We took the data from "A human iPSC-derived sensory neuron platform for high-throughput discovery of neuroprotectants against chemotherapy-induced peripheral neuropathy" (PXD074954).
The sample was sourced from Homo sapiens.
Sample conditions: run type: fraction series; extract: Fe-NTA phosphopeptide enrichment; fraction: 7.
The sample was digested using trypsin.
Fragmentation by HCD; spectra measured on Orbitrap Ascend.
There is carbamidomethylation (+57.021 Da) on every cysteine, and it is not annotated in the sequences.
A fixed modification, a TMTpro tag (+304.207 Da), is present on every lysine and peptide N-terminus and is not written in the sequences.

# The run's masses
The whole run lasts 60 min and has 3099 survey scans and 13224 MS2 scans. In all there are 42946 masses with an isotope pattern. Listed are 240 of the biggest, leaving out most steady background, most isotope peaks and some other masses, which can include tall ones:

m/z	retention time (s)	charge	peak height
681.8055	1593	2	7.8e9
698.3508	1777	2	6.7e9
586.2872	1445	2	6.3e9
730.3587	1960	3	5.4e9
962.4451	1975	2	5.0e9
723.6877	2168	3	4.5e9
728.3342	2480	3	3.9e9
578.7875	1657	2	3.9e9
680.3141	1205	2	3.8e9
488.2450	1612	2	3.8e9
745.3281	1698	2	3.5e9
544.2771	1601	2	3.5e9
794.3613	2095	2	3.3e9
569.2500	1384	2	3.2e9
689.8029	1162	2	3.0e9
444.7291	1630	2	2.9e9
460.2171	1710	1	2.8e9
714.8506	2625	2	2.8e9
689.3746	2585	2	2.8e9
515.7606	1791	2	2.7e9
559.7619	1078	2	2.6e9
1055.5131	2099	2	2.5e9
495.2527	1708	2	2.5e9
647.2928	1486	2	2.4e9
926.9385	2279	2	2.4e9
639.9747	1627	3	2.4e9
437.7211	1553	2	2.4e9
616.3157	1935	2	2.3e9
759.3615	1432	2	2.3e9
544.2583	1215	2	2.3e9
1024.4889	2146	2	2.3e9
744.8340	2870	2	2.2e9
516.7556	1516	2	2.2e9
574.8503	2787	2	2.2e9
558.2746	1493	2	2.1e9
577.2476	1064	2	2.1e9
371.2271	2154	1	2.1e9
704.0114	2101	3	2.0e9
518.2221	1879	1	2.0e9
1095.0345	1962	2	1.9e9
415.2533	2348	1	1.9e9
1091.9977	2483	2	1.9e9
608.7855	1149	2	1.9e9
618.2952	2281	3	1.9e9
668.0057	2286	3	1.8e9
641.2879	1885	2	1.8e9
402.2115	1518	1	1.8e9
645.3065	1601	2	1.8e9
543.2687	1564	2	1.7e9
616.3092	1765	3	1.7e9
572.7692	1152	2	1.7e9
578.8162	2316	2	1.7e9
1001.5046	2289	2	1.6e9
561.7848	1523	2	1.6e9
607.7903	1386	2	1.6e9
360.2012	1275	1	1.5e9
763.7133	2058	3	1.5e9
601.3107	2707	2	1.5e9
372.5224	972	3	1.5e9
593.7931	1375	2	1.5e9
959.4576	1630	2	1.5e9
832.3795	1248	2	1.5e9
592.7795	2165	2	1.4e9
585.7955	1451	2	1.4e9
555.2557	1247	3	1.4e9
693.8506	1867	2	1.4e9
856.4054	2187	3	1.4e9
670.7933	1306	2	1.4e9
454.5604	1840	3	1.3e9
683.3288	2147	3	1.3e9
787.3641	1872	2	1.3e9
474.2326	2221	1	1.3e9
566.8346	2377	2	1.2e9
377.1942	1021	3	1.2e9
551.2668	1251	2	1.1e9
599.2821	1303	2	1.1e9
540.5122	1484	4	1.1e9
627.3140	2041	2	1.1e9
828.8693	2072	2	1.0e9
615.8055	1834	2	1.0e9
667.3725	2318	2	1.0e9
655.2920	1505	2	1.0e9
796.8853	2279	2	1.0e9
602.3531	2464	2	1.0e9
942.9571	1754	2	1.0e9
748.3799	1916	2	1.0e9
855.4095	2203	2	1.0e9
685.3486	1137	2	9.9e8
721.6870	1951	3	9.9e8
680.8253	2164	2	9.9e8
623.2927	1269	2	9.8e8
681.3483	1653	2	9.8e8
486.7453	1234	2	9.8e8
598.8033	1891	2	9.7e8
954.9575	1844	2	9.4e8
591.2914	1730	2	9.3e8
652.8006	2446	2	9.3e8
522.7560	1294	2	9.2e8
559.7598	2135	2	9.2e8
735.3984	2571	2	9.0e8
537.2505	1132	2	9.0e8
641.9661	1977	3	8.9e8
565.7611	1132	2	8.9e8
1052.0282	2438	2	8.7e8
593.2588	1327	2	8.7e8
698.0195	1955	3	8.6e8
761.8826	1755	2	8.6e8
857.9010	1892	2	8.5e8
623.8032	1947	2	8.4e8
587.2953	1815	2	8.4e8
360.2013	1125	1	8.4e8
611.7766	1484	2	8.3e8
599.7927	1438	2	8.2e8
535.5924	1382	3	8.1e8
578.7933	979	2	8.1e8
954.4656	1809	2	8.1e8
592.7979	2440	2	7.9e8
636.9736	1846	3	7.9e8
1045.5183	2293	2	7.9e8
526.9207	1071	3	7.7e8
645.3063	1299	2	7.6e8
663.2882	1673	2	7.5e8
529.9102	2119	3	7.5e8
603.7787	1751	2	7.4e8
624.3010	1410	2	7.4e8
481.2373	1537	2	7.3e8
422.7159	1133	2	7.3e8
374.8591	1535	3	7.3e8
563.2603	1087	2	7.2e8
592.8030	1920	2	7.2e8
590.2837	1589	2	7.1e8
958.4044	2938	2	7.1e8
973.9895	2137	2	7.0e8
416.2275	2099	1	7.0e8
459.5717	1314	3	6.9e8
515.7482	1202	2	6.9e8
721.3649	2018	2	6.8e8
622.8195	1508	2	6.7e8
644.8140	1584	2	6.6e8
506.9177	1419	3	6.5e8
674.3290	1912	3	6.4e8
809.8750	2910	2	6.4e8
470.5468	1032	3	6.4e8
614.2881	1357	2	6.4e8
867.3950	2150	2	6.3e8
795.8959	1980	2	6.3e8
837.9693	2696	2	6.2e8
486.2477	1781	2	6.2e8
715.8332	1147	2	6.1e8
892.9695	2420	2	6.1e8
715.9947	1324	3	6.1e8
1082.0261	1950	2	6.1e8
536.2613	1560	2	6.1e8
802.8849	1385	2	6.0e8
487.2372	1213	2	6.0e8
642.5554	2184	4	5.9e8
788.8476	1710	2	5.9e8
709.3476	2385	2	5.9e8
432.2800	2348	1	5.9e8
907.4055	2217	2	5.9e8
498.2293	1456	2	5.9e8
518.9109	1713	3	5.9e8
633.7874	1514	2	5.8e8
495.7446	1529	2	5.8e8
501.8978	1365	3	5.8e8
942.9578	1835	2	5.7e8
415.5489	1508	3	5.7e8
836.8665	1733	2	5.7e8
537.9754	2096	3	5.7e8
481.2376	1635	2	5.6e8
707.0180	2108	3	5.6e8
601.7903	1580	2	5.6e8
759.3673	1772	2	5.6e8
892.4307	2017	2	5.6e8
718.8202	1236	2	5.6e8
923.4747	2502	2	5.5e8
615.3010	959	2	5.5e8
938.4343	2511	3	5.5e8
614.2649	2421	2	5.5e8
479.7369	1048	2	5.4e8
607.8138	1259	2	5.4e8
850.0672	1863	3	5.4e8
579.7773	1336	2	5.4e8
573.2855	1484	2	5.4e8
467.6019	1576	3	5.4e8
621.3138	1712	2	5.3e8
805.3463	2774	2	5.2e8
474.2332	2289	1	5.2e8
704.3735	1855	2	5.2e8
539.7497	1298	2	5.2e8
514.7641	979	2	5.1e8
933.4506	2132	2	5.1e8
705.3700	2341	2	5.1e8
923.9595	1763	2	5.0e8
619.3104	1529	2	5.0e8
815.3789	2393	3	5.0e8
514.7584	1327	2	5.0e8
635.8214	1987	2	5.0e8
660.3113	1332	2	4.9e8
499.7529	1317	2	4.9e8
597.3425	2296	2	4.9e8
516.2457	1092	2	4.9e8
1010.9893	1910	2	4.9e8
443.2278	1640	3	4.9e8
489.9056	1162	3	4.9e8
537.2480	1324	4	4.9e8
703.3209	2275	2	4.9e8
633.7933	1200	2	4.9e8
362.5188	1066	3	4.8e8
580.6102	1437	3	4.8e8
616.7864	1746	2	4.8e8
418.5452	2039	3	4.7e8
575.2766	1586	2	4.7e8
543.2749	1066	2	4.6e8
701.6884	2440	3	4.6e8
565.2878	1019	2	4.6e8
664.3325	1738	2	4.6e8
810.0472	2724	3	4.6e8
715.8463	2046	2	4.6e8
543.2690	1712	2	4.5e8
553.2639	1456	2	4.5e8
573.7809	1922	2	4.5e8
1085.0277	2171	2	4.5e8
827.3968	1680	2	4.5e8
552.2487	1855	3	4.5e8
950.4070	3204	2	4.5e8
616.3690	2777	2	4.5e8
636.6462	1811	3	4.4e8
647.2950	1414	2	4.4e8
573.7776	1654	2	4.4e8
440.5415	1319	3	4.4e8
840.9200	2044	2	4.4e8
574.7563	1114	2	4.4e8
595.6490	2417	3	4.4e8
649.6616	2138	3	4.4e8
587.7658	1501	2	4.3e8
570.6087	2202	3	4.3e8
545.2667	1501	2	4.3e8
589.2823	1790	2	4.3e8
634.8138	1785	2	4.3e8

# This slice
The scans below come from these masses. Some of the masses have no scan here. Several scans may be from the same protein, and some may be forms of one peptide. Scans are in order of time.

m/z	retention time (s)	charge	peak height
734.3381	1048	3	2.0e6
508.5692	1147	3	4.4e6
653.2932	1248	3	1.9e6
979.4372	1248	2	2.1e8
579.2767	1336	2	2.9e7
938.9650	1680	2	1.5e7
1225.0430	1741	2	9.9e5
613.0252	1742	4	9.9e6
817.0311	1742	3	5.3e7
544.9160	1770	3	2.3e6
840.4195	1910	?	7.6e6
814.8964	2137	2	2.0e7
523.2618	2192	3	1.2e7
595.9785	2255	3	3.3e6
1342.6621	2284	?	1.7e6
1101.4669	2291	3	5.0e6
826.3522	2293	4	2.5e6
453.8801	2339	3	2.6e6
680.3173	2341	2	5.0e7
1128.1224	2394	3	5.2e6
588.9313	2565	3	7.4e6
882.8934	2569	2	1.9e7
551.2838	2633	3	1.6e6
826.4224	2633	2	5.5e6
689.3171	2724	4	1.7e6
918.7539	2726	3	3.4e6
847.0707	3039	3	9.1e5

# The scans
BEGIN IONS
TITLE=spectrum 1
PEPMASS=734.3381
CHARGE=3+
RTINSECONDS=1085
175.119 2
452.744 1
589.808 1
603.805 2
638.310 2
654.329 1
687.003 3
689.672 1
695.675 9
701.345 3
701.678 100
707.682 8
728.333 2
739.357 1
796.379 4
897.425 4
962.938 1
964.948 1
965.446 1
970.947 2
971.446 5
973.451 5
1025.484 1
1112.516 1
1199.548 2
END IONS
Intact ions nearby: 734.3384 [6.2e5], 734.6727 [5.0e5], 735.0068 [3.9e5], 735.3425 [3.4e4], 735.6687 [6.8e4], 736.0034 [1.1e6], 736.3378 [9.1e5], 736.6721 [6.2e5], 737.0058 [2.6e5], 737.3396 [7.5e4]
Shortlist: {"S[Phospho]RTGSESSQTGTSTTSSR": "45%", "SRTGS[Phospho]ESSQTGTSTTSSR": "30%", "SRT[Phospho]GSESSQTGTSTTSSR": "15%"}
Source protein: Eukaryotic translation initiation factor 4B (EIF4B, P23588)
Interpreted peaks for the leading candidate:
- y1, 175.119
- y6, 638.310
- y7, 739.357
- y8, 796.379
- y9, 897.425
- y10, 1025.484
- y11, 1112.516
- y12, 1199.548
- b6-H3PO4++, 452.744
- b9-H3PO4++, 603.805
- b10-H3PO4++, 654.329
- precursor-H3PO4+++, 701.678
- precursor-H2O+++, 728.333

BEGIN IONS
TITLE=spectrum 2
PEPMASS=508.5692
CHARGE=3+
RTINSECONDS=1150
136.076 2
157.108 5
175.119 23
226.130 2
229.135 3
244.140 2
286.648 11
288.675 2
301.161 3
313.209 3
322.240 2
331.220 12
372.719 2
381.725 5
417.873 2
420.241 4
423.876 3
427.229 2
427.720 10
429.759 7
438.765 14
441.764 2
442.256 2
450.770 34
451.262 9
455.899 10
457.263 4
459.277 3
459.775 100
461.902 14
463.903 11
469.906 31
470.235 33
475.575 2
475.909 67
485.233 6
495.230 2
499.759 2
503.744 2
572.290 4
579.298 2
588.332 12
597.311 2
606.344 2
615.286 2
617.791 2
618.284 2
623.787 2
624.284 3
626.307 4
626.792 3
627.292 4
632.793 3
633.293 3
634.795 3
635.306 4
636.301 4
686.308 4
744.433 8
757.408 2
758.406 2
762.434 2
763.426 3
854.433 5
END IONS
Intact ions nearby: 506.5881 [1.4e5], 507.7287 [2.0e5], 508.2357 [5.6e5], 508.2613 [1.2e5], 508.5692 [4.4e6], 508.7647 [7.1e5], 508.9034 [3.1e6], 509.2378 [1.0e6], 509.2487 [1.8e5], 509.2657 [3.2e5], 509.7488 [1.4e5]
Shortlist: {"DRYDDRGS[Phospho]R": "99%"}
Source protein: Eukaryotic translation initiation factor 4B (EIF4B, P23588)
Interpreted peaks:
- y1, 175.119
- b1, 420.241
- b2++, 288.675
- b4, 854.433
- b4++, 427.720
- b5++, 485.233
- y1-H2O, 157.108
- y2-H3PO4, 244.140
- y3-H3PO4, 301.161
- y4-H3PO4, 457.263
- y4-H3PO4++, 229.135
- y5-H3PO4, 572.290
- y5-H3PO4++, 286.648
- y8-H3PO4++, 503.744
- b8-H3PO4++, 626.307
- precursor-H3PO4+++, 475.909
- immonium Y, 136.076

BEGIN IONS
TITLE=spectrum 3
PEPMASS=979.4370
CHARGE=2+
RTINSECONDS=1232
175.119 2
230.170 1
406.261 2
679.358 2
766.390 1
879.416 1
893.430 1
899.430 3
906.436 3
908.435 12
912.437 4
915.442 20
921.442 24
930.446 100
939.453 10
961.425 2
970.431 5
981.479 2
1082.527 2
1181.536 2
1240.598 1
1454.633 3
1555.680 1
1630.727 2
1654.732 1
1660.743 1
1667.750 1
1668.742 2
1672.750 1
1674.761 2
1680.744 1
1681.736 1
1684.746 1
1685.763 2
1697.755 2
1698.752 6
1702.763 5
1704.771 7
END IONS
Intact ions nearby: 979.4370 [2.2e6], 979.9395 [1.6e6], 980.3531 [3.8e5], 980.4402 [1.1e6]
Shortlist: {"TGSESSQTGTSTTS[Phospho]SR": "20%", "TGSESSQTGTS[Phospho]TTSSR": "20%", "TGSESSQTGTSTTSS[Phospho]R": "20%", "TGSESSQTGTST[Phospho]TSSR": "15%"}
Source protein: Eukaryotic translation initiation factor 4B (EIF4B, P23588), if the peptide is right
Interpreted peaks for the leading candidate:
- y1, 175.119
- b1, 406.261
- b4, 679.358
- b5, 766.390
- b7, 981.479
- b8, 1082.527
- b10, 1240.598
- y9-H3PO4, 879.416
- y12-H3PO4, 1181.536
- y15-H3PO4, 1454.633
- b15-H3PO4, 1685.763
- precursor-H3PO4++, 930.446
- precursor-H2O++, 970.431

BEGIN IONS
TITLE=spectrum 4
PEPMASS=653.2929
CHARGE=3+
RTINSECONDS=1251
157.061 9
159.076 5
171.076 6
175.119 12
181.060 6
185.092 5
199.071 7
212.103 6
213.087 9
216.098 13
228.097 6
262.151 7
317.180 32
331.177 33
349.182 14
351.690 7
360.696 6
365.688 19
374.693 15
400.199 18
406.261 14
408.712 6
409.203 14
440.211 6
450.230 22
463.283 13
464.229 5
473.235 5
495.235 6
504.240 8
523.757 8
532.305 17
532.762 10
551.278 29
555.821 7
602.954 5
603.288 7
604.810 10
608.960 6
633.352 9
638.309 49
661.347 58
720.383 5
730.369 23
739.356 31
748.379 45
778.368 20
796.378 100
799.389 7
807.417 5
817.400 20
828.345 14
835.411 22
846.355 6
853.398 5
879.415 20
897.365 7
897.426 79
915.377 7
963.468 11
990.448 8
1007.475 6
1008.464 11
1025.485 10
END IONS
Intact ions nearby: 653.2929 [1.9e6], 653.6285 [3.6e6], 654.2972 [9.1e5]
Shortlist: {"TGS[Phospho]ESSQTGTSTTSSR": "99%"}
Source protein: Eukaryotic translation initiation factor 4B (EIF4B, P23588)
Interpreted peaks:
- y1, 175.119
- y2, 262.151
- y3, 349.182
- y4, 450.230
- y5, 551.278
- y6, 638.309
- y7, 739.356
- y8, 796.378
- y9, 897.426
- y10, 1025.485
- b1, 406.261
- b2, 463.283
- b5, 846.355
- y8-H2O, 778.368
- y9-H2O, 879.415
- y9-H2O++, 440.211
- y10-H2O, 1007.475
- y10-NH3, 1008.464
- y10-H2O++, 504.240
- b3-H3PO4, 532.305
- b4-H3PO4, 661.347
- b5-H3PO4, 748.379
- b5-H2O, 828.345
- b6-H3PO4, 835.411
- b6-H2O, 915.377
- b7-H3PO4, 963.468
- int TG, 159.076
- int SQ, 216.098

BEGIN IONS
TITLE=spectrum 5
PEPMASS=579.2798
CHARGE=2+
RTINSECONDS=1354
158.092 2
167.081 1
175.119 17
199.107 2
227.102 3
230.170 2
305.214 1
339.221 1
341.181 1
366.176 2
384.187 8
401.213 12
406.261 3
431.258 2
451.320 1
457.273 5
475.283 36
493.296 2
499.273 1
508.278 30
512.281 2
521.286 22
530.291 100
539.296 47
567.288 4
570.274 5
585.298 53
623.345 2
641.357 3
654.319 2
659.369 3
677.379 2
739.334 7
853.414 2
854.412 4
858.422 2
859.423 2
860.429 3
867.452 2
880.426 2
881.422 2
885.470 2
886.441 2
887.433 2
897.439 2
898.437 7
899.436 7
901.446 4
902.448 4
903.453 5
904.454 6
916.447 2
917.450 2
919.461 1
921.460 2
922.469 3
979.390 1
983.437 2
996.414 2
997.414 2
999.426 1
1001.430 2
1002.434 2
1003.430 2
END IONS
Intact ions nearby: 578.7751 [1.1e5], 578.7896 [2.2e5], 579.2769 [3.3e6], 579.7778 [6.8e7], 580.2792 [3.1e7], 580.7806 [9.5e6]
Shortlist: {"TS[Phospho]PSPER": "98%"}
Source protein: Tripartite motif-containing protein 14 (TRIM14, Q14142)
Interpreted peaks:
- y1, 175.119
- y3, 401.213
- y5, 585.298
- b1, 406.261
- b6, 983.437
- y1-NH3, 158.092
- y3-NH3, 384.187
- y5-H2O, 567.288
- y6-H3PO4, 654.319
- b2-H3PO4, 475.283
- b4-H3PO4, 659.369
- b4-H2O, 739.334
- b6-H3PO4, 885.470
- precursor-H3PO4++, 530.291
- precursor-H2O++, 570.274
- int PE-CO, 199.107
- int PE, 227.102
- tag ion, 305.214

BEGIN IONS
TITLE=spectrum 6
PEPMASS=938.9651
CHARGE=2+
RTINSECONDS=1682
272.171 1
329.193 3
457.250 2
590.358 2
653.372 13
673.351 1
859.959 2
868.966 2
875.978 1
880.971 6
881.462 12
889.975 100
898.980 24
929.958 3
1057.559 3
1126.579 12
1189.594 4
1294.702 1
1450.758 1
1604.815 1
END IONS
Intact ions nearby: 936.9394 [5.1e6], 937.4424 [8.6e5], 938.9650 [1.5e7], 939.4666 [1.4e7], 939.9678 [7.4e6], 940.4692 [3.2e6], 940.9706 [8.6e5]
Shortlist: {"ERPSGPES[Phospho]PVQGPR": "99%"}
Source protein: Histone-lysine N-methyltransferase 2B (KMT2B, Q9UMN6)
Interpreted peaks:
- y2, 272.171
- y3, 329.193
- y4, 457.250
- y6, 653.372
- b2, 590.358
- b7, 1057.559
- y12-H3PO4, 1189.594
- y13-H3PO4++, 673.351
- b8-H3PO4, 1126.579
- b11-H3PO4, 1450.758
- precursor-H3PO4++, 889.975
- precursor-H2O++, 929.958

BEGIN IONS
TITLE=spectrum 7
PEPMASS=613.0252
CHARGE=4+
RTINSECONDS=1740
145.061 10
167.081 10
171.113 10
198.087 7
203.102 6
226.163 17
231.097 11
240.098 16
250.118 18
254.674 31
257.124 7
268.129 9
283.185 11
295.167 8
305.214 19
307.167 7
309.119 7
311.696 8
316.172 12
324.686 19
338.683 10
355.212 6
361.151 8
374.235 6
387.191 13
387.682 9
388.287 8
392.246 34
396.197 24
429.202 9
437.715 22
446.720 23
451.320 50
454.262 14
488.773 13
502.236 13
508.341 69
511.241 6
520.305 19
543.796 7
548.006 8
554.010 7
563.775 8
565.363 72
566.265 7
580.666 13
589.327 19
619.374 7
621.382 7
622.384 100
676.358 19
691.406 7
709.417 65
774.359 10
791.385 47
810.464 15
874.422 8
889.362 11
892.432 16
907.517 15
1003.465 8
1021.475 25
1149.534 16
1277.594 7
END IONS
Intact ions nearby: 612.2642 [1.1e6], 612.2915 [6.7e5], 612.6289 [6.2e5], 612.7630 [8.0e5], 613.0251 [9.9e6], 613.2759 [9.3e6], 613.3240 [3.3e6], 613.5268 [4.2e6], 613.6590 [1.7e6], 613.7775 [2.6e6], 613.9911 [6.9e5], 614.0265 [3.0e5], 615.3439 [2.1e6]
Shortlist: {"SQS[Phospho]SDTEQQS[Phospho]PTSGGGK": "95%"}
Source protein: Eukaryotic translation initiation factor 4B (EIF4B, P23588)
Interpreted peaks:
- y1, 451.320
- y1++, 226.163
- y2, 508.341
- y2++, 254.674
- y3, 565.363
- y3++, 283.185
- y4, 622.384
- y4++, 311.696
- y5, 709.417
- y5++, 355.212
- y6, 810.464
- y7, 907.517
- y7++, 454.262
- b1, 392.246
- b2, 520.305
- b5, 889.362
- y5-H2O, 691.406
- y8-H3PO4++, 488.773
- b3-H3PO4, 589.327
- b4-H3PO4, 676.358
- b5-H3PO4, 791.385
- b6-H3PO4, 892.432
- b7-H3PO4, 1021.475
- b8-H3PO4, 1149.534
- b9-H3PO4, 1277.594
- int SG, 145.061
- int TE-CO, 203.102
- int TE, 231.097
- int QQ, 257.124
- tag ion, 305.214

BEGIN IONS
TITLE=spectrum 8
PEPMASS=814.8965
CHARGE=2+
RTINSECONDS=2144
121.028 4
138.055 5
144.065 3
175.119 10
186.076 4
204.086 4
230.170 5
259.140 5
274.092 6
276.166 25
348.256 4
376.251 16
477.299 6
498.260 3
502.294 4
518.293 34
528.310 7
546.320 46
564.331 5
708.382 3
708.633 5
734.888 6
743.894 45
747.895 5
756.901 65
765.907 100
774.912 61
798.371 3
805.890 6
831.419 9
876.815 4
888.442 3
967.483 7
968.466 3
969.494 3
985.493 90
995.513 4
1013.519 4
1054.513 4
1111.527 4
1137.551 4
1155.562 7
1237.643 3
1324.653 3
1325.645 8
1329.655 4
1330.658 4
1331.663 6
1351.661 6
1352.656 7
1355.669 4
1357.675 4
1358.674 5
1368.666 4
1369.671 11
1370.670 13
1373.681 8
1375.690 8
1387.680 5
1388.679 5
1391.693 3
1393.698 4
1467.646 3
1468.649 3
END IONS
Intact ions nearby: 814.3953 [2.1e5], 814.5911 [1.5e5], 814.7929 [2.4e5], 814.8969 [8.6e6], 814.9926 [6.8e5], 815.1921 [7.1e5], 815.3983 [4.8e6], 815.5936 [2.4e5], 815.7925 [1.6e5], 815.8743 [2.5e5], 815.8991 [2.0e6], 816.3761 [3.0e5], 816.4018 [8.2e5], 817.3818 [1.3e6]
Shortlist: {"ATS[Phospho]PGPTDLETR": "99%"}
Source protein: Centrosome-associated protein 350 (CEP350, Q5VT06)
Interpreted peaks:
- y1, 175.119
- y2, 276.166
- y4, 518.293
- y7, 831.419
- y8, 888.442
- y9, 985.493
- b1, 376.251
- b2, 477.299
- b5, 798.371
- y2-NH3, 259.140
- y9-H2O, 967.483
- y9-NH3, 968.466
- y10-H3PO4, 1054.513
- y11-H3PO4, 1155.562
- b3-H3PO4, 546.320
- b8-H3PO4, 1013.519
- a1, 348.256
- precursor-H3PO4++, 765.907
- precursor-H2O++, 805.890

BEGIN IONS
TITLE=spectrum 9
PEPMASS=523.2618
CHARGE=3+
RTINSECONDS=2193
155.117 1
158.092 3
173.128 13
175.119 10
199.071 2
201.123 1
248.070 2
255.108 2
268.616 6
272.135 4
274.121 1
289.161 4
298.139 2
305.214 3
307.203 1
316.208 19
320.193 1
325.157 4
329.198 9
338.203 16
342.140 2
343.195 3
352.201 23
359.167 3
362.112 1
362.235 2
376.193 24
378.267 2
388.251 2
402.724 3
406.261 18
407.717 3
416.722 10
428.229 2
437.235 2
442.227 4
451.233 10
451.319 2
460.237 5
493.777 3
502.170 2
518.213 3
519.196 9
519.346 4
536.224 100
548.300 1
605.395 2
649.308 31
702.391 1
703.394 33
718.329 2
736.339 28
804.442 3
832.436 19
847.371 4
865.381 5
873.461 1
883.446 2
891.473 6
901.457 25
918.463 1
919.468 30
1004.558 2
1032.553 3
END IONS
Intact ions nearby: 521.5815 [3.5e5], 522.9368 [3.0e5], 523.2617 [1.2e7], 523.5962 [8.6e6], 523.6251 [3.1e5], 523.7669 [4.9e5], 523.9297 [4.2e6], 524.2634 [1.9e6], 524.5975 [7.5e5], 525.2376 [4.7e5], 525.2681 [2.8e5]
Shortlist: {"TLS[Dehydrated]DESICSNR": "85%"}
Source protein: Signal-induced proliferation-associated 1-like protein 2 (SIPA1L2, Q9P2F8)
Interpreted peaks:
- y1, 175.119
- y2, 289.161
- y3, 376.193
- y4, 536.224
- y4++, 268.616
- y5, 649.308
- y5++, 325.157
- y6, 736.339
- y7, 865.381
- b1, 406.261
- b2, 519.346
- b4, 703.394
- b5, 832.436
- b6, 919.468
- b7, 1032.553
- y1-NH3, 158.092
- y2-NH3, 272.135
- y3-NH3, 359.167
- y4-H2O, 518.213
- y4-NH3, 519.196
- y6-H2O, 718.329
- y7-H2O, 847.371
- b6-H2O, 901.457
- a1, 378.267
- a5, 804.442
- a6, 891.473
- a7, 1004.558
- int SI-CO, 173.128
- int SI, 201.123
- int CS, 248.070
- int IC, 274.121
- int LS[Dehydrated]D, 298.139
- int CSN, 362.112
- tag ion, 305.214

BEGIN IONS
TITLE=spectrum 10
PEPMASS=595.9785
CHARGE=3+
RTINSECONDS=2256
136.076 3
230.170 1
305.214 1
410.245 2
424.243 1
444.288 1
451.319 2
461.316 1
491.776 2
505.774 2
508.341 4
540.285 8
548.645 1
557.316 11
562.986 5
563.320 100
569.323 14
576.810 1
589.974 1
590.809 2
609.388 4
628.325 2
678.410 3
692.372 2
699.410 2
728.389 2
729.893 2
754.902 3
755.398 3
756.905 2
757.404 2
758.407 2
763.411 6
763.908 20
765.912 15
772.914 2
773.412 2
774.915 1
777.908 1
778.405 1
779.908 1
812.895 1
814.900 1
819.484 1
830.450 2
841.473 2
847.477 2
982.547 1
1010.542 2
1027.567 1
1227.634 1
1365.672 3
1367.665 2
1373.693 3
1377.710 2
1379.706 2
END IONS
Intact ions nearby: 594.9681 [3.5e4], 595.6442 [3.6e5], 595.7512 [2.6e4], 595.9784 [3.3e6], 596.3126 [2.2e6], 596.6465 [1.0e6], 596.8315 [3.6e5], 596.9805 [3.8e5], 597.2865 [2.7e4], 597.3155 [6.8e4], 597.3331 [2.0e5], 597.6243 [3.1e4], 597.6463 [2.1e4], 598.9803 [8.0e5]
Shortlist: {"RPASMYS[Phospho]TGK": "99%"}
Source protein: Tripartite motif-containing protein 2 (TRIM2, Q9C040)
Interpreted peaks:
- y1, 451.319
- y2, 508.341
- y3, 609.388
- b1, 461.316
- b5, 847.477
- b5++, 424.243
- b6, 1010.542
- b6++, 505.774
- y4-H3PO4, 678.410
- y5-H3PO4, 841.473
- y9-H3PO4, 1227.634
- b4-NH3, 699.410
- b5-NH3, 830.450
- b7-H3PO4++, 540.285
- b8-H3PO4++, 590.809
- a5, 819.484
- a6, 982.547
- precursor-H3PO4+++, 563.320
- precursor-H2O+++, 589.974
- immonium Y, 136.076
- tag ion, 305.214

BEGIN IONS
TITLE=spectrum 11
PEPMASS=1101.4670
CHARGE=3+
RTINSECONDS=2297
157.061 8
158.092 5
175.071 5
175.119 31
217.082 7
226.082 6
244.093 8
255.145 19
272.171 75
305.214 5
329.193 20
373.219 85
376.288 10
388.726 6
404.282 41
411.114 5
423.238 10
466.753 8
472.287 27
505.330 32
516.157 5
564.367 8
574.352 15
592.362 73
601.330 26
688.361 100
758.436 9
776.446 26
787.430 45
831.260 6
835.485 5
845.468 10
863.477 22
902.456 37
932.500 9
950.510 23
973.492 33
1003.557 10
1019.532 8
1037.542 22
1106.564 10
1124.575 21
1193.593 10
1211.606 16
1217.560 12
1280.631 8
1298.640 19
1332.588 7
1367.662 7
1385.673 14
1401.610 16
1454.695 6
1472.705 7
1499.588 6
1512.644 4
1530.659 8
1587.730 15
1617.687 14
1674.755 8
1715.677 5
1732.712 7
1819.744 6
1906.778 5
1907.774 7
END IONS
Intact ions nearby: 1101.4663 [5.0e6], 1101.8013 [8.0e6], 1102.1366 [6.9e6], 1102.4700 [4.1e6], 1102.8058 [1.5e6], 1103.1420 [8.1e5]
Shortlist: {"VTSPSSSSSSSSSDSES[Phospho]DDEADVSEVTPR": "99%"}
Source protein: Isoform 2 of NADH dehydrogenase [ubiquinone] flavoprotein 3, mitochondrial (NDUFV3, P56181-2)
Interpreted peaks:
- y1, 175.119
- y2, 272.171
- y3, 373.219
- y4, 472.287
- y5, 601.330
- y6, 688.361
- y7, 787.430
- y8, 902.456
- y9, 973.492
- y11, 1217.560
- y12, 1332.588
- y13, 1499.588
- b1, 404.282
- b2, 505.330
- b3, 592.362
- b5, 776.446
- b6, 863.477
- b7, 950.510
- b8, 1037.542
- b9, 1124.575
- b10, 1211.606
- b11, 1298.640
- b12, 1385.673
- b13, 1472.705
- b14, 1587.730
- b15, 1674.755
- y1-NH3, 158.092
- y2-NH3, 255.145
- y13-H3PO4, 1401.610
- y14-H3PO4, 1530.659
- y15-H3PO4, 1617.687
- y16-H3PO4, 1732.712
- y17-H3PO4, 1819.744
- y18-H3PO4, 1906.778
- b3-H2O, 574.352
- b5-H2O, 758.436
- b6-H2O, 845.468
- b7-H2O, 932.500
- b8-H2O, 1019.532
- b9-H2O, 1106.564
- b10-H2O, 1193.593
- b11-H2O, 1280.631
- b12-H2O, 1367.662
- b13-H2O, 1454.695
- a1, 376.288
- a3, 564.367
- a6, 835.485
- int SS-H2O, 157.061
- int SS, 175.071
- int SE, 217.082
- tag ion, 305.214
- y18-H3PO4 isotope, 1907.774

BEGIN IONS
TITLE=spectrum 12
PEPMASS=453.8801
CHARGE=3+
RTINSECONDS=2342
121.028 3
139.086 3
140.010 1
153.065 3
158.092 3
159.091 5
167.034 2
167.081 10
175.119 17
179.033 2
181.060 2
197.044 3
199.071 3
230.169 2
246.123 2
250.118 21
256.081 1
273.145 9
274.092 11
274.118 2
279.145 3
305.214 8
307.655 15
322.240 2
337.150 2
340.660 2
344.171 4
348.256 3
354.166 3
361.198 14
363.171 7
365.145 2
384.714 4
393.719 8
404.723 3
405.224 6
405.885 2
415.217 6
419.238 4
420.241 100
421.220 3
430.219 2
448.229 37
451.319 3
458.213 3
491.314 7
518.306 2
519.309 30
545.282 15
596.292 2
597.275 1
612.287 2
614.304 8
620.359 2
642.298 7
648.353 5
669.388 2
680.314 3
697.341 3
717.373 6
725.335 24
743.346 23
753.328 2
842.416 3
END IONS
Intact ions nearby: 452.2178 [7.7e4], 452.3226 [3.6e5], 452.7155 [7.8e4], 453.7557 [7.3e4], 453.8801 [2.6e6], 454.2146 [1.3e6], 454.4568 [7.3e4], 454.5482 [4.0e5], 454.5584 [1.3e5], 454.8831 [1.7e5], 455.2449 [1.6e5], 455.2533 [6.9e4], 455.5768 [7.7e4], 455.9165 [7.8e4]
Shortlist: {"DVES[Phospho]PSWR": "99%"}
Source protein: Unconventional myosin-Ic (MYO1C, O00159)
Interpreted peaks:
- y1, 175.119
- y2, 361.198
- y3, 448.229
- y4, 545.282
- y4++, 273.145
- b1, 420.241
- b2, 519.309
- b3, 648.353
- y1-NH3, 158.092
- y2-NH3, 344.171
- y3-H2O, 430.219
- y5-H3PO4, 614.304
- y5-H3PO4++, 307.655
- y6-H3PO4, 743.346
- y7-H3PO4, 842.416
- b4-H3PO4, 717.373
- a2, 491.314
- a3, 620.359
- precursor-H3PO4+++, 421.220
- precursor++, 680.314
- int SW-CO, 246.123
- int SW, 274.118
- immonium W, 159.091
- tag ion, 305.214

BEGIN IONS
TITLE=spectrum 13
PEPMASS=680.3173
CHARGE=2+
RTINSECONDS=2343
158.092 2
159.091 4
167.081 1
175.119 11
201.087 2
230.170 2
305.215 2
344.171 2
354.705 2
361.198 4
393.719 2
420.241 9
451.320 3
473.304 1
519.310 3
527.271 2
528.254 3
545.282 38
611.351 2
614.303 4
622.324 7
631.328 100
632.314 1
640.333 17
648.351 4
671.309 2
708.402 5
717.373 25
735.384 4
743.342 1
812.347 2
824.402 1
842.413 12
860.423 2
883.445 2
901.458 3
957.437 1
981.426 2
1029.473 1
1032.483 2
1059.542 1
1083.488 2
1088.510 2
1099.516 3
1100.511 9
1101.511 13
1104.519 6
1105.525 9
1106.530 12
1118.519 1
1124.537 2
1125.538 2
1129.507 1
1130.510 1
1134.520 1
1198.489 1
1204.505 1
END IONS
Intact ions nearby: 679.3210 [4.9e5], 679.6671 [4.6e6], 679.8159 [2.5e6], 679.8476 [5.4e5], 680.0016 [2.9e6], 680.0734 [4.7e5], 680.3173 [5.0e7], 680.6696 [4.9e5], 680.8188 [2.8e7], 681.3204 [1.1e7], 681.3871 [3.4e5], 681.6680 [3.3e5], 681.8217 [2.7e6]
The same neutral mass as scan 12, at another charge and at about the same time. The peaks in common include that scan's b1, b2, b3, y1, y2 and y4.
Shortlist: {"DVES[Phospho]PSWR": "99%"}
Source protein: Unconventional myosin-Ic (MYO1C, O00159)
Interpreted peaks:
- y1, 175.119
- y2, 361.198
- y4, 545.282
- b1, 420.241
- b2, 519.310
- b3, 648.351
- y1-NH3, 158.092
- y2-NH3, 344.171
- y4-H2O, 527.271
- y4-NH3, 528.254
- y5-H3PO4, 614.303
- y6-H3PO4, 743.342
- y7-H3PO4, 842.413
- b4-H3PO4, 717.373
- b6-H3PO4, 901.458
- b6-H2O, 981.426
- precursor-H3PO4++, 631.328
- precursor-H2O++, 671.309
- immonium W, 159.091
- tag ion, 305.215

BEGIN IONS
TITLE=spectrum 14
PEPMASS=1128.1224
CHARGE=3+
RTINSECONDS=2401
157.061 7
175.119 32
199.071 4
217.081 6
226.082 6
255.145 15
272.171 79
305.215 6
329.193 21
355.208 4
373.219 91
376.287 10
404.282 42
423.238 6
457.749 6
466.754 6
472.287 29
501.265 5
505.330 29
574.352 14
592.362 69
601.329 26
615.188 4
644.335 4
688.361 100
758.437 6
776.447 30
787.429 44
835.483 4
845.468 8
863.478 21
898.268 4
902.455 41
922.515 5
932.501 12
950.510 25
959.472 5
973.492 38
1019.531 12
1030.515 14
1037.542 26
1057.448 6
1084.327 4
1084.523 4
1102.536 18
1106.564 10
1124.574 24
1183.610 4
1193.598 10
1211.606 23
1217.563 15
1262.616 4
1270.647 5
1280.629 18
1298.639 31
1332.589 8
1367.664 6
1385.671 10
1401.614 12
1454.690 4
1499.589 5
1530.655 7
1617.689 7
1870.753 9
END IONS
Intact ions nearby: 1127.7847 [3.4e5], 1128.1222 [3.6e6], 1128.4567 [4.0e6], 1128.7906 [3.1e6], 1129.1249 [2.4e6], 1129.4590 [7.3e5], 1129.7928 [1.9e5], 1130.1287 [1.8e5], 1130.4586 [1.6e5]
Relative to scan 11, the neutral mass is about 79.97 Da heavier. Recurring here: that scan's y5, y6, y7, y8, y9, y11, y12 and y13.
Shortlist: {"VTSPSSSSSSSSS[Phospho]DSES[Phospho]DDEADVSEVTPR": "80%", "VTSPSSSSSSSS[Phospho]SDSES[Phospho]DDEADVSEVTPR": "10%", "VTSPSSSSSSSSSDS[Phospho]ES[Phospho]DDEADVSEVTPR": "5%"}
Source protein: Isoform 2 of NADH dehydrogenase [ubiquinone] flavoprotein 3, mitochondrial (NDUFV3, P56181-2)
Interpreted peaks for the leading candidate:
- y1, 175.119
- y2, 272.171
- y3, 373.219
- y4, 472.287
- y5, 601.329
- y6, 688.361
- y7, 787.429
- y8, 902.455
- y9, 973.492
- y10, 1102.536
- y11, 1217.563
- y12, 1332.589
- y13, 1499.589
- b1, 404.282
- b2, 505.330
- b3, 592.362
- b5, 776.447
- b6, 863.478
- b7, 950.510
- b8, 1037.542
- b9, 1124.574
- b10, 1211.606
- b11, 1298.639
- b12, 1385.671
- y2-NH3, 255.145
- y3-H2O, 355.208
- y10-H2O, 1084.523
- y13-H3PO4, 1401.614
- y14-H3PO4, 1530.655
- y15-H3PO4, 1617.689
- b3-H2O, 574.352
- b5-H2O, 758.437
- b6-H2O, 845.468
- b7-H2O, 932.501
- b8-H2O, 1019.531
- b9-H2O, 1106.564
- b10-H2O, 1193.598
- b11-H2O, 1280.629
- b12-H2O, 1367.664
- b13-H3PO4, 1454.690
- a1, 376.287
- a6, 835.483
- a7, 922.515
- a10, 1183.610
- a11, 1270.647
- int SE-H2O, 199.071
- int SE, 217.081
- tag ion, 305.215

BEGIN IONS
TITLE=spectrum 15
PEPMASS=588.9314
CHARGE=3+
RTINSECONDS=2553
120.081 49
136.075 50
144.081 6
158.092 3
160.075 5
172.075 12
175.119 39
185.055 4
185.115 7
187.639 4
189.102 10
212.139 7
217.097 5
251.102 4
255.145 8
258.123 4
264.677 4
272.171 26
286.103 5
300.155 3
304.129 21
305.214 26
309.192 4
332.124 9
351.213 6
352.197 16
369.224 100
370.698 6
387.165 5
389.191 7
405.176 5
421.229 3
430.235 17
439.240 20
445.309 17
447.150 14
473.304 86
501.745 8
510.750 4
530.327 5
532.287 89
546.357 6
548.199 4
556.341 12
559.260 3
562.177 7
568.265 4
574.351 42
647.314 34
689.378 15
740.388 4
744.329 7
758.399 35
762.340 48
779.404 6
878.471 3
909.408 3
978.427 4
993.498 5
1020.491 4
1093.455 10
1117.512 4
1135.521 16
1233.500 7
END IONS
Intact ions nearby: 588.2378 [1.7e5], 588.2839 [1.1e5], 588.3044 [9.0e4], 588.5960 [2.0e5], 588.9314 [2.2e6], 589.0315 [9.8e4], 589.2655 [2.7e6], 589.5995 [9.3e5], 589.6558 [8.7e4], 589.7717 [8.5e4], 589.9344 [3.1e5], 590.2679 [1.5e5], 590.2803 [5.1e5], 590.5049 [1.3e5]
Shortlist: {"PATDS[Phospho]FDDYPPR": "99%"}
Source protein: Eukaryotic translation initiation factor 4B (EIF4B, P23588)
Interpreted peaks:
- y1, 175.119
- y2, 272.171
- y3, 369.224
- y3++, 185.115
- y4, 532.287
- y5, 647.314
- y6, 762.340
- y7, 909.408
- b2, 473.304
- b3, 574.351
- b4, 689.378
- b8, 1233.500
- y1-NH3, 158.092
- y2-NH3, 255.145
- y3-H2O, 351.213
- y3-NH3, 352.197
- y6-H2O, 744.329
- y8-H3PO4, 978.427
- y9-H3PO4, 1093.455
- b3-H2O, 556.341
- b5-H3PO4, 758.399
- b7-H3PO4, 1020.491
- b8-H3PO4, 1135.521
- a2, 445.309
- a3, 546.357
- immonium F, 120.081
- immonium Y, 136.075
- tag ion, 305.214

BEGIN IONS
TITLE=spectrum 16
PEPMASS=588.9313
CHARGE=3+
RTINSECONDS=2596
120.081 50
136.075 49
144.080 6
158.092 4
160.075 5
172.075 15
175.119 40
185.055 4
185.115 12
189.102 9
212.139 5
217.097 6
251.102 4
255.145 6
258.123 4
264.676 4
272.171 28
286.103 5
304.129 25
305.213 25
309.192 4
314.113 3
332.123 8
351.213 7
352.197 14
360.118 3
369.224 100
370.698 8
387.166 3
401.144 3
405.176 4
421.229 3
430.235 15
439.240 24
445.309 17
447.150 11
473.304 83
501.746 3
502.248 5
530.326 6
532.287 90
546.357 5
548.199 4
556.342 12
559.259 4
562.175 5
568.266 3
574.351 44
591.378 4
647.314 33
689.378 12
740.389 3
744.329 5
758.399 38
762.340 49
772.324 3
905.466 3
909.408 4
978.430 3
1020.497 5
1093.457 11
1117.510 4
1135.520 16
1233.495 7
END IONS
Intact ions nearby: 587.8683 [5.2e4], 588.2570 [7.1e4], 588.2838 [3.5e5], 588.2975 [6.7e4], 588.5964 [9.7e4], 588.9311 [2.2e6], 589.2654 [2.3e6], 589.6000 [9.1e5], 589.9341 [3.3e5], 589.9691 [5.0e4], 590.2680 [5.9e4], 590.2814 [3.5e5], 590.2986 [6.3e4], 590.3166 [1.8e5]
Same precursor as scan 15. The peaks in common include scan 15's y1, y2, y3, y3++, y4, y5, y6 and y7.
Shortlist: {"PATDS[Phospho]FDDYPPR": "99%"}
Source protein: Eukaryotic translation initiation factor 4B (EIF4B, P23588)
Interpreted peaks:
- y1, 175.119
- y2, 272.171
- y3, 369.224
- y3++, 185.115
- y4, 532.287
- y5, 647.314
- y6, 762.340
- y7, 909.408
- b2, 473.304
- b3, 574.351
- b4, 689.378
- b8, 1233.495
- y1-NH3, 158.092
- y2-NH3, 255.145
- y3-H2O, 351.213
- y3-NH3, 352.197
- y6-H2O, 744.329
- y8-H3PO4, 978.430
- y9-H3PO4, 1093.457
- b3-H2O, 556.342
- b5-H3PO4, 758.399
- b6-H3PO4, 905.466
- b7-H3PO4, 1020.497
- b8-H3PO4, 1135.520
- a2, 445.309
- a3, 546.357
- immonium F, 120.081
- immonium Y, 136.075
- tag ion, 305.213

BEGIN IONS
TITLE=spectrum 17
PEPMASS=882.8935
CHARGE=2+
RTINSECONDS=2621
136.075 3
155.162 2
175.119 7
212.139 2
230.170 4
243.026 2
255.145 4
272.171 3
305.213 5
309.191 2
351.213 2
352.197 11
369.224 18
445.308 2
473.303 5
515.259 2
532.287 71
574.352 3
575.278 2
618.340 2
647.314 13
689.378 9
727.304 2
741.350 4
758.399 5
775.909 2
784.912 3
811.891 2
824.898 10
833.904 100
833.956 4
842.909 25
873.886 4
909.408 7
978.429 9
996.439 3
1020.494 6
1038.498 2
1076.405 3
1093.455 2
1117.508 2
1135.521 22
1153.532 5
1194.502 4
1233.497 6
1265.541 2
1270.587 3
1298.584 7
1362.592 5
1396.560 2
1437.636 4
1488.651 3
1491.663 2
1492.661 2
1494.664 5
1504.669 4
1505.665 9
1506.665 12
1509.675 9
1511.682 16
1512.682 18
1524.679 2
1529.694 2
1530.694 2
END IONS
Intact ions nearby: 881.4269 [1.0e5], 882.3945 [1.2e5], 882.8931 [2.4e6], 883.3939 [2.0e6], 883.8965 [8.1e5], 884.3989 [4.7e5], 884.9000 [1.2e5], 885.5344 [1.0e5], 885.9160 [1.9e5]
Same neutral mass as scan 15, at another charge. Shared peaks include that scan's b4, b8, y1, y2, y3, y4, y5 and y7.
Shortlist: {"PATDS[Phospho]FDDYPPR": "99%"}
Source protein: Eukaryotic translation initiation factor 4B (EIF4B, P23588)
Interpreted peaks:
- y1, 175.119
- y2, 272.171
- y3, 369.224
- y4, 532.287
- y5, 647.314
- y7, 909.408
- y8, 1076.405
- b2, 473.303
- b3, 574.352
- b4, 689.378
- b8, 1233.497
- b9, 1396.560
- y2-NH3, 255.145
- y3-H2O, 351.213
- y3-NH3, 352.197
- y4-NH3, 515.259
- y8-H3PO4, 978.429
- y9-H3PO4, 1093.455
- y10-H3PO4, 1194.502
- y11-H3PO4, 1265.541
- b5-H3PO4, 758.399
- b7-H3PO4, 1020.494
- b8-H3PO4, 1135.521
- b9-H3PO4, 1298.584
- a2, 445.308
- precursor-H3PO4++, 833.904
- precursor-H2O++, 873.886
- immonium Y, 136.075
- tag ion, 305.213

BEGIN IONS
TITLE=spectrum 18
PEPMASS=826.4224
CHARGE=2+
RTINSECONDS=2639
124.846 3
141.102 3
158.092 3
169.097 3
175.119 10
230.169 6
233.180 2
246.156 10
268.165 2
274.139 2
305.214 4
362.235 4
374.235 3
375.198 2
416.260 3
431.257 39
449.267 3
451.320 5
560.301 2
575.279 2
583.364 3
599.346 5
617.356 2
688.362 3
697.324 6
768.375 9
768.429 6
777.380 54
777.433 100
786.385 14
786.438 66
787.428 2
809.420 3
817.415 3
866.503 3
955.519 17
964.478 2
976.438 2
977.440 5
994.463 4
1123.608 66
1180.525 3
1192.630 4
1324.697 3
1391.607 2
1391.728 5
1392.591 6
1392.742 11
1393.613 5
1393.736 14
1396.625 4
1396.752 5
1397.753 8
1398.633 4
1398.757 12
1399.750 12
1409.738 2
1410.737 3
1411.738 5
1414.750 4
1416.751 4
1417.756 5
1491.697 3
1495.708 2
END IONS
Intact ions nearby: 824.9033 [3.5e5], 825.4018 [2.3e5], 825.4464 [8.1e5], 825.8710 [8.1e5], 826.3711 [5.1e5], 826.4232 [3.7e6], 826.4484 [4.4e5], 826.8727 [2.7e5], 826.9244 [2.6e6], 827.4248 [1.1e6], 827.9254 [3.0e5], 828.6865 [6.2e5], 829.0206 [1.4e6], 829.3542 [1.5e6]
Shortlist: {"GS[Phospho]PAPAVLAEEAR": "99%"}
Source protein: Isoform 2 of NADH dehydrogenase [ubiquinone] flavoprotein 3, mitochondrial (NDUFV3, P56181-2)
Interpreted peaks:
- y1, 175.119
- y2, 246.156
- y3, 375.198
- y5, 575.279
- y6, 688.362
- y7, 787.428
- y9, 955.519
- y11, 1123.608
- b1, 362.235
- b4, 697.324
- b7, 964.478
- y1-NH3, 158.092
- y12-H3PO4, 1192.630
- b2-H3PO4, 431.257
- b4-H3PO4, 599.346
- b7-H3PO4, 866.503
- precursor-H3PO4++, 777.433
- precursor-H2O++, 817.415
- int PA-CO, 141.102
- int PA, 169.097
- int PAV, 268.165
- tag ion, 305.214

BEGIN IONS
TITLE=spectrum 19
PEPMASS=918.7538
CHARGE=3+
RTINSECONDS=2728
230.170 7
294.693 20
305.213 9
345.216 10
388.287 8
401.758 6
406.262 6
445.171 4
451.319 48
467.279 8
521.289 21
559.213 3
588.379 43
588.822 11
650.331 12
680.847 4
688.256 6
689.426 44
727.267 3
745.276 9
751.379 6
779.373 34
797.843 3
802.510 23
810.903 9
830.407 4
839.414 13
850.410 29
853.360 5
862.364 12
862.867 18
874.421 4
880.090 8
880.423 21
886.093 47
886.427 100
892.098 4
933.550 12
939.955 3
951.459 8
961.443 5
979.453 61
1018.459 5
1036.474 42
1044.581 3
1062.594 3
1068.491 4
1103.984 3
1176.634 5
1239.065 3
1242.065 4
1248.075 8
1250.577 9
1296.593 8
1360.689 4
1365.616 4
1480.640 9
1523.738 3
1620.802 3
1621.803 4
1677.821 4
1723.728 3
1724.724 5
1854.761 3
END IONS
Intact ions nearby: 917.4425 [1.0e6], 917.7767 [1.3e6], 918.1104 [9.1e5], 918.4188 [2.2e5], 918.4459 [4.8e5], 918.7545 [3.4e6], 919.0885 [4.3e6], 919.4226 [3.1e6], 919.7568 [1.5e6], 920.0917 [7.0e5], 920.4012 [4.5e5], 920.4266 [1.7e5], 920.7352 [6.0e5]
Shortlist: {"TDEEAEGPYS[Phospho]DNEMLTHK": "99%"}
Source protein: Receptor expression-enhancing protein 3 (REEP3, Q6NUK4)
Interpreted peaks:
- y1, 451.319
- y2, 588.379
- y2++, 294.693
- y3, 689.426
- y3++, 345.216
- y4, 802.510
- y4++, 401.758
- y5, 933.550
- y5++, 467.279
- y6, 1062.594
- y7, 1176.634
- y7++, 588.822
- b1, 406.262
- b2, 521.289
- b3, 650.331
- b4, 779.373
- b5, 850.410
- b6, 979.453
- b7, 1036.474
- b9, 1296.593
- y6-H2O, 1044.581
- y9-H3PO4, 1360.689
- y9-H3PO4++, 680.847
- y10-H3PO4, 1523.738
- y11-H3PO4, 1620.802
- y11-H3PO4++, 810.903
- y12-H3PO4, 1677.821
- y12-H3PO4++, 839.414
- y16-H3PO4++, 1068.491
- b6-H2O, 961.443
- b7-H2O, 1018.459
- b10-H3PO4, 1365.616
- b11-H3PO4, 1480.640
- b13-H3PO4, 1723.728
- b14-H3PO4, 1854.761
- a4, 751.379
- a6, 951.459
- precursor-H3PO4+++, 886.093
- tag ion, 305.213
- precursor-H3PO4+++ isotope, 886.427
- y11-H3PO4 isotope, 1621.803
- b13-H3PO4 isotope, 1724.724

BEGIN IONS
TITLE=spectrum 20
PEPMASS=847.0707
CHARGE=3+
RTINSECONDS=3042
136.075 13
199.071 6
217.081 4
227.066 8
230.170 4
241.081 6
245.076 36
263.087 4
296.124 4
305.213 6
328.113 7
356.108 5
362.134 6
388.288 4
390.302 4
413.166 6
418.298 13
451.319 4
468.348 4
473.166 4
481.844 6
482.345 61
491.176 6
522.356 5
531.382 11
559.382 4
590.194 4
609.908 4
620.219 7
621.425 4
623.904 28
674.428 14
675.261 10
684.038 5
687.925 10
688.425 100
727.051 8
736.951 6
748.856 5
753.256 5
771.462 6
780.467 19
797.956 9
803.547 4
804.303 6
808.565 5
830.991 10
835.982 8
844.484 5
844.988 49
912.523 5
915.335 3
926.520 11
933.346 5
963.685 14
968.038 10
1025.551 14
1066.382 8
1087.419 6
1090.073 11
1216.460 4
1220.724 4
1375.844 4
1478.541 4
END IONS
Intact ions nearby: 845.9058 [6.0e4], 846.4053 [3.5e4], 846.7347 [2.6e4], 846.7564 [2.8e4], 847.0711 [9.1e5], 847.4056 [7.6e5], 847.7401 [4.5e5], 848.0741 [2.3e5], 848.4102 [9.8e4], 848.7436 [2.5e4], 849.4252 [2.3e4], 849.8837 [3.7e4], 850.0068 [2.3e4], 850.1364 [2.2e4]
Shortlist: {"LLKPGEEPSEYT[Phospho]DEED": "95%"}
Source protein: Membrane-associated progesterone receptor component 2 (PGRMC2, O15173)
Interpreted peaks:
- y2, 263.087
- b1, 418.298
- b2, 531.382
- b3, 963.685
- b3++, 482.345
- b5++, 559.382
- b6++, 623.904
- b7, 1375.844
- b7++, 688.425
- b8++, 736.951
- b9++, 780.467
- b10++, 844.988
- b11++, 926.520
- y2-H2O, 245.076
- y5-H3PO4, 590.194
- y6-H3PO4, 753.256
- y9-H3PO4, 1066.382
- y13-H3PO4, 1478.541
- b4-NH3++, 522.356
- b9-H2O++, 771.462
- b10-H2O++, 835.982
- b12-H3PO4++, 968.038
- b13-H3PO4++, 1025.551
- b14-H3PO4++, 1090.073
- a1, 390.302
- int SE-H2O, 199.071
- int SE, 217.081
- int PGEE, 413.166
- immonium Y, 136.075
- tag ion, 305.213

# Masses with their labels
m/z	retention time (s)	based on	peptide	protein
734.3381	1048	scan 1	S[Phospho]RTGSESSQTGTSTTSSR (site uncertain)	EIF4B
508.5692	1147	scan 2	DRYDDRGS[Phospho]R	EIF4B
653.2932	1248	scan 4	TGS[Phospho]ESSQTGTSTTSSR	EIF4B
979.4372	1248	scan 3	TGSESSQTGTSTTS[Phospho]SR (only a guess)	EIF4B, if the peptide is right
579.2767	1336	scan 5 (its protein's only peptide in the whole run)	TS[Phospho]PSPER	TRIM14 (rests on one peptide)
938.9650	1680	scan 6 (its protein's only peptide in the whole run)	ERPSGPES[Phospho]PVQGPR	KMT2B (rests on one peptide)
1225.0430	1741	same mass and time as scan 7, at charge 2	SQS[Phospho]SDTEQQS[Phospho]PTSGGGK	EIF4B
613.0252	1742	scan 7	SQS[Phospho]SDTEQQS[Phospho]PTSGGGK	EIF4B
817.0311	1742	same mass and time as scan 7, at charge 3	SQS[Phospho]SDTEQQS[Phospho]PTSGGGK	EIF4B
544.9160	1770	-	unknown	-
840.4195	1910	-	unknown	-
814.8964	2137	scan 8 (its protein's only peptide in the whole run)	ATS[Phospho]PGPTDLETR	CEP350 (rests on one peptide)
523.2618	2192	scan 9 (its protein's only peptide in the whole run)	TLS[Dehydrated]DESICSNR	SIPA1L2 (rests on one peptide)
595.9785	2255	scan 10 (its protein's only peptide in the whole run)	RPASMYS[Phospho]TGK	TRIM2 (rests on one peptide)
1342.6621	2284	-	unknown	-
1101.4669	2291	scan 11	VTSPSSSSSSSSSDSES[Phospho]DDEADVSEVTPR	NDUFV3
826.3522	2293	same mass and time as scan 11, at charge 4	VTSPSSSSSSSSSDSES[Phospho]DDEADVSEVTPR	NDUFV3
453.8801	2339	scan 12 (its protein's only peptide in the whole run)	DVES[Phospho]PSWR	MYO1C (rests on one peptide)
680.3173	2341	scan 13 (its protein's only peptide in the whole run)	DVES[Phospho]PSWR	MYO1C (rests on one peptide)
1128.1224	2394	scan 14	VTSPSSSSSSSSS[Phospho]DSES[Phospho]DDEADVSEVTPR (site uncertain)	NDUFV3
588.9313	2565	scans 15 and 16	PATDS[Phospho]FDDYPPR	EIF4B
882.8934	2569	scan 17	PATDS[Phospho]FDDYPPR	EIF4B
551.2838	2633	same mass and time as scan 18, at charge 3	GS[Phospho]PAPAVLAEEAR	NDUFV3
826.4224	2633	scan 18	GS[Phospho]PAPAVLAEEAR	NDUFV3
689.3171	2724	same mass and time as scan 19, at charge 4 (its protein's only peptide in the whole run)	TDEEAEGPYS[Phospho]DNEMLTHK	REEP3 (rests on one peptide)
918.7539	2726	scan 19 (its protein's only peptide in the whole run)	TDEEAEGPYS[Phospho]DNEMLTHK	REEP3 (rests on one peptide)
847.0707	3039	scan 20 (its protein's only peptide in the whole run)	LLKPGEEPSEYT[Phospho]DEED	PGRMC2 (rests on one peptide)

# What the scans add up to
- Scans 1, 2, 4, 7, 15, 16 and 17: 5 peptides of Eukaryotic translation initiation factor 4B (EIF4B, P23588). These scans cover residues 203-214, 256-264, 418-435 and 495-511 of its 611 residues. Scan 3 may belong here too.
- Scans 11, 14 and 18: 2 peptides of Isoform 2 of NADH dehydrogenase [ubiquinone] flavoprotein 3, mitochondrial (NDUFV3, P56181-2). These scans cover residues 148-176 and 305-317 of its 473 residues.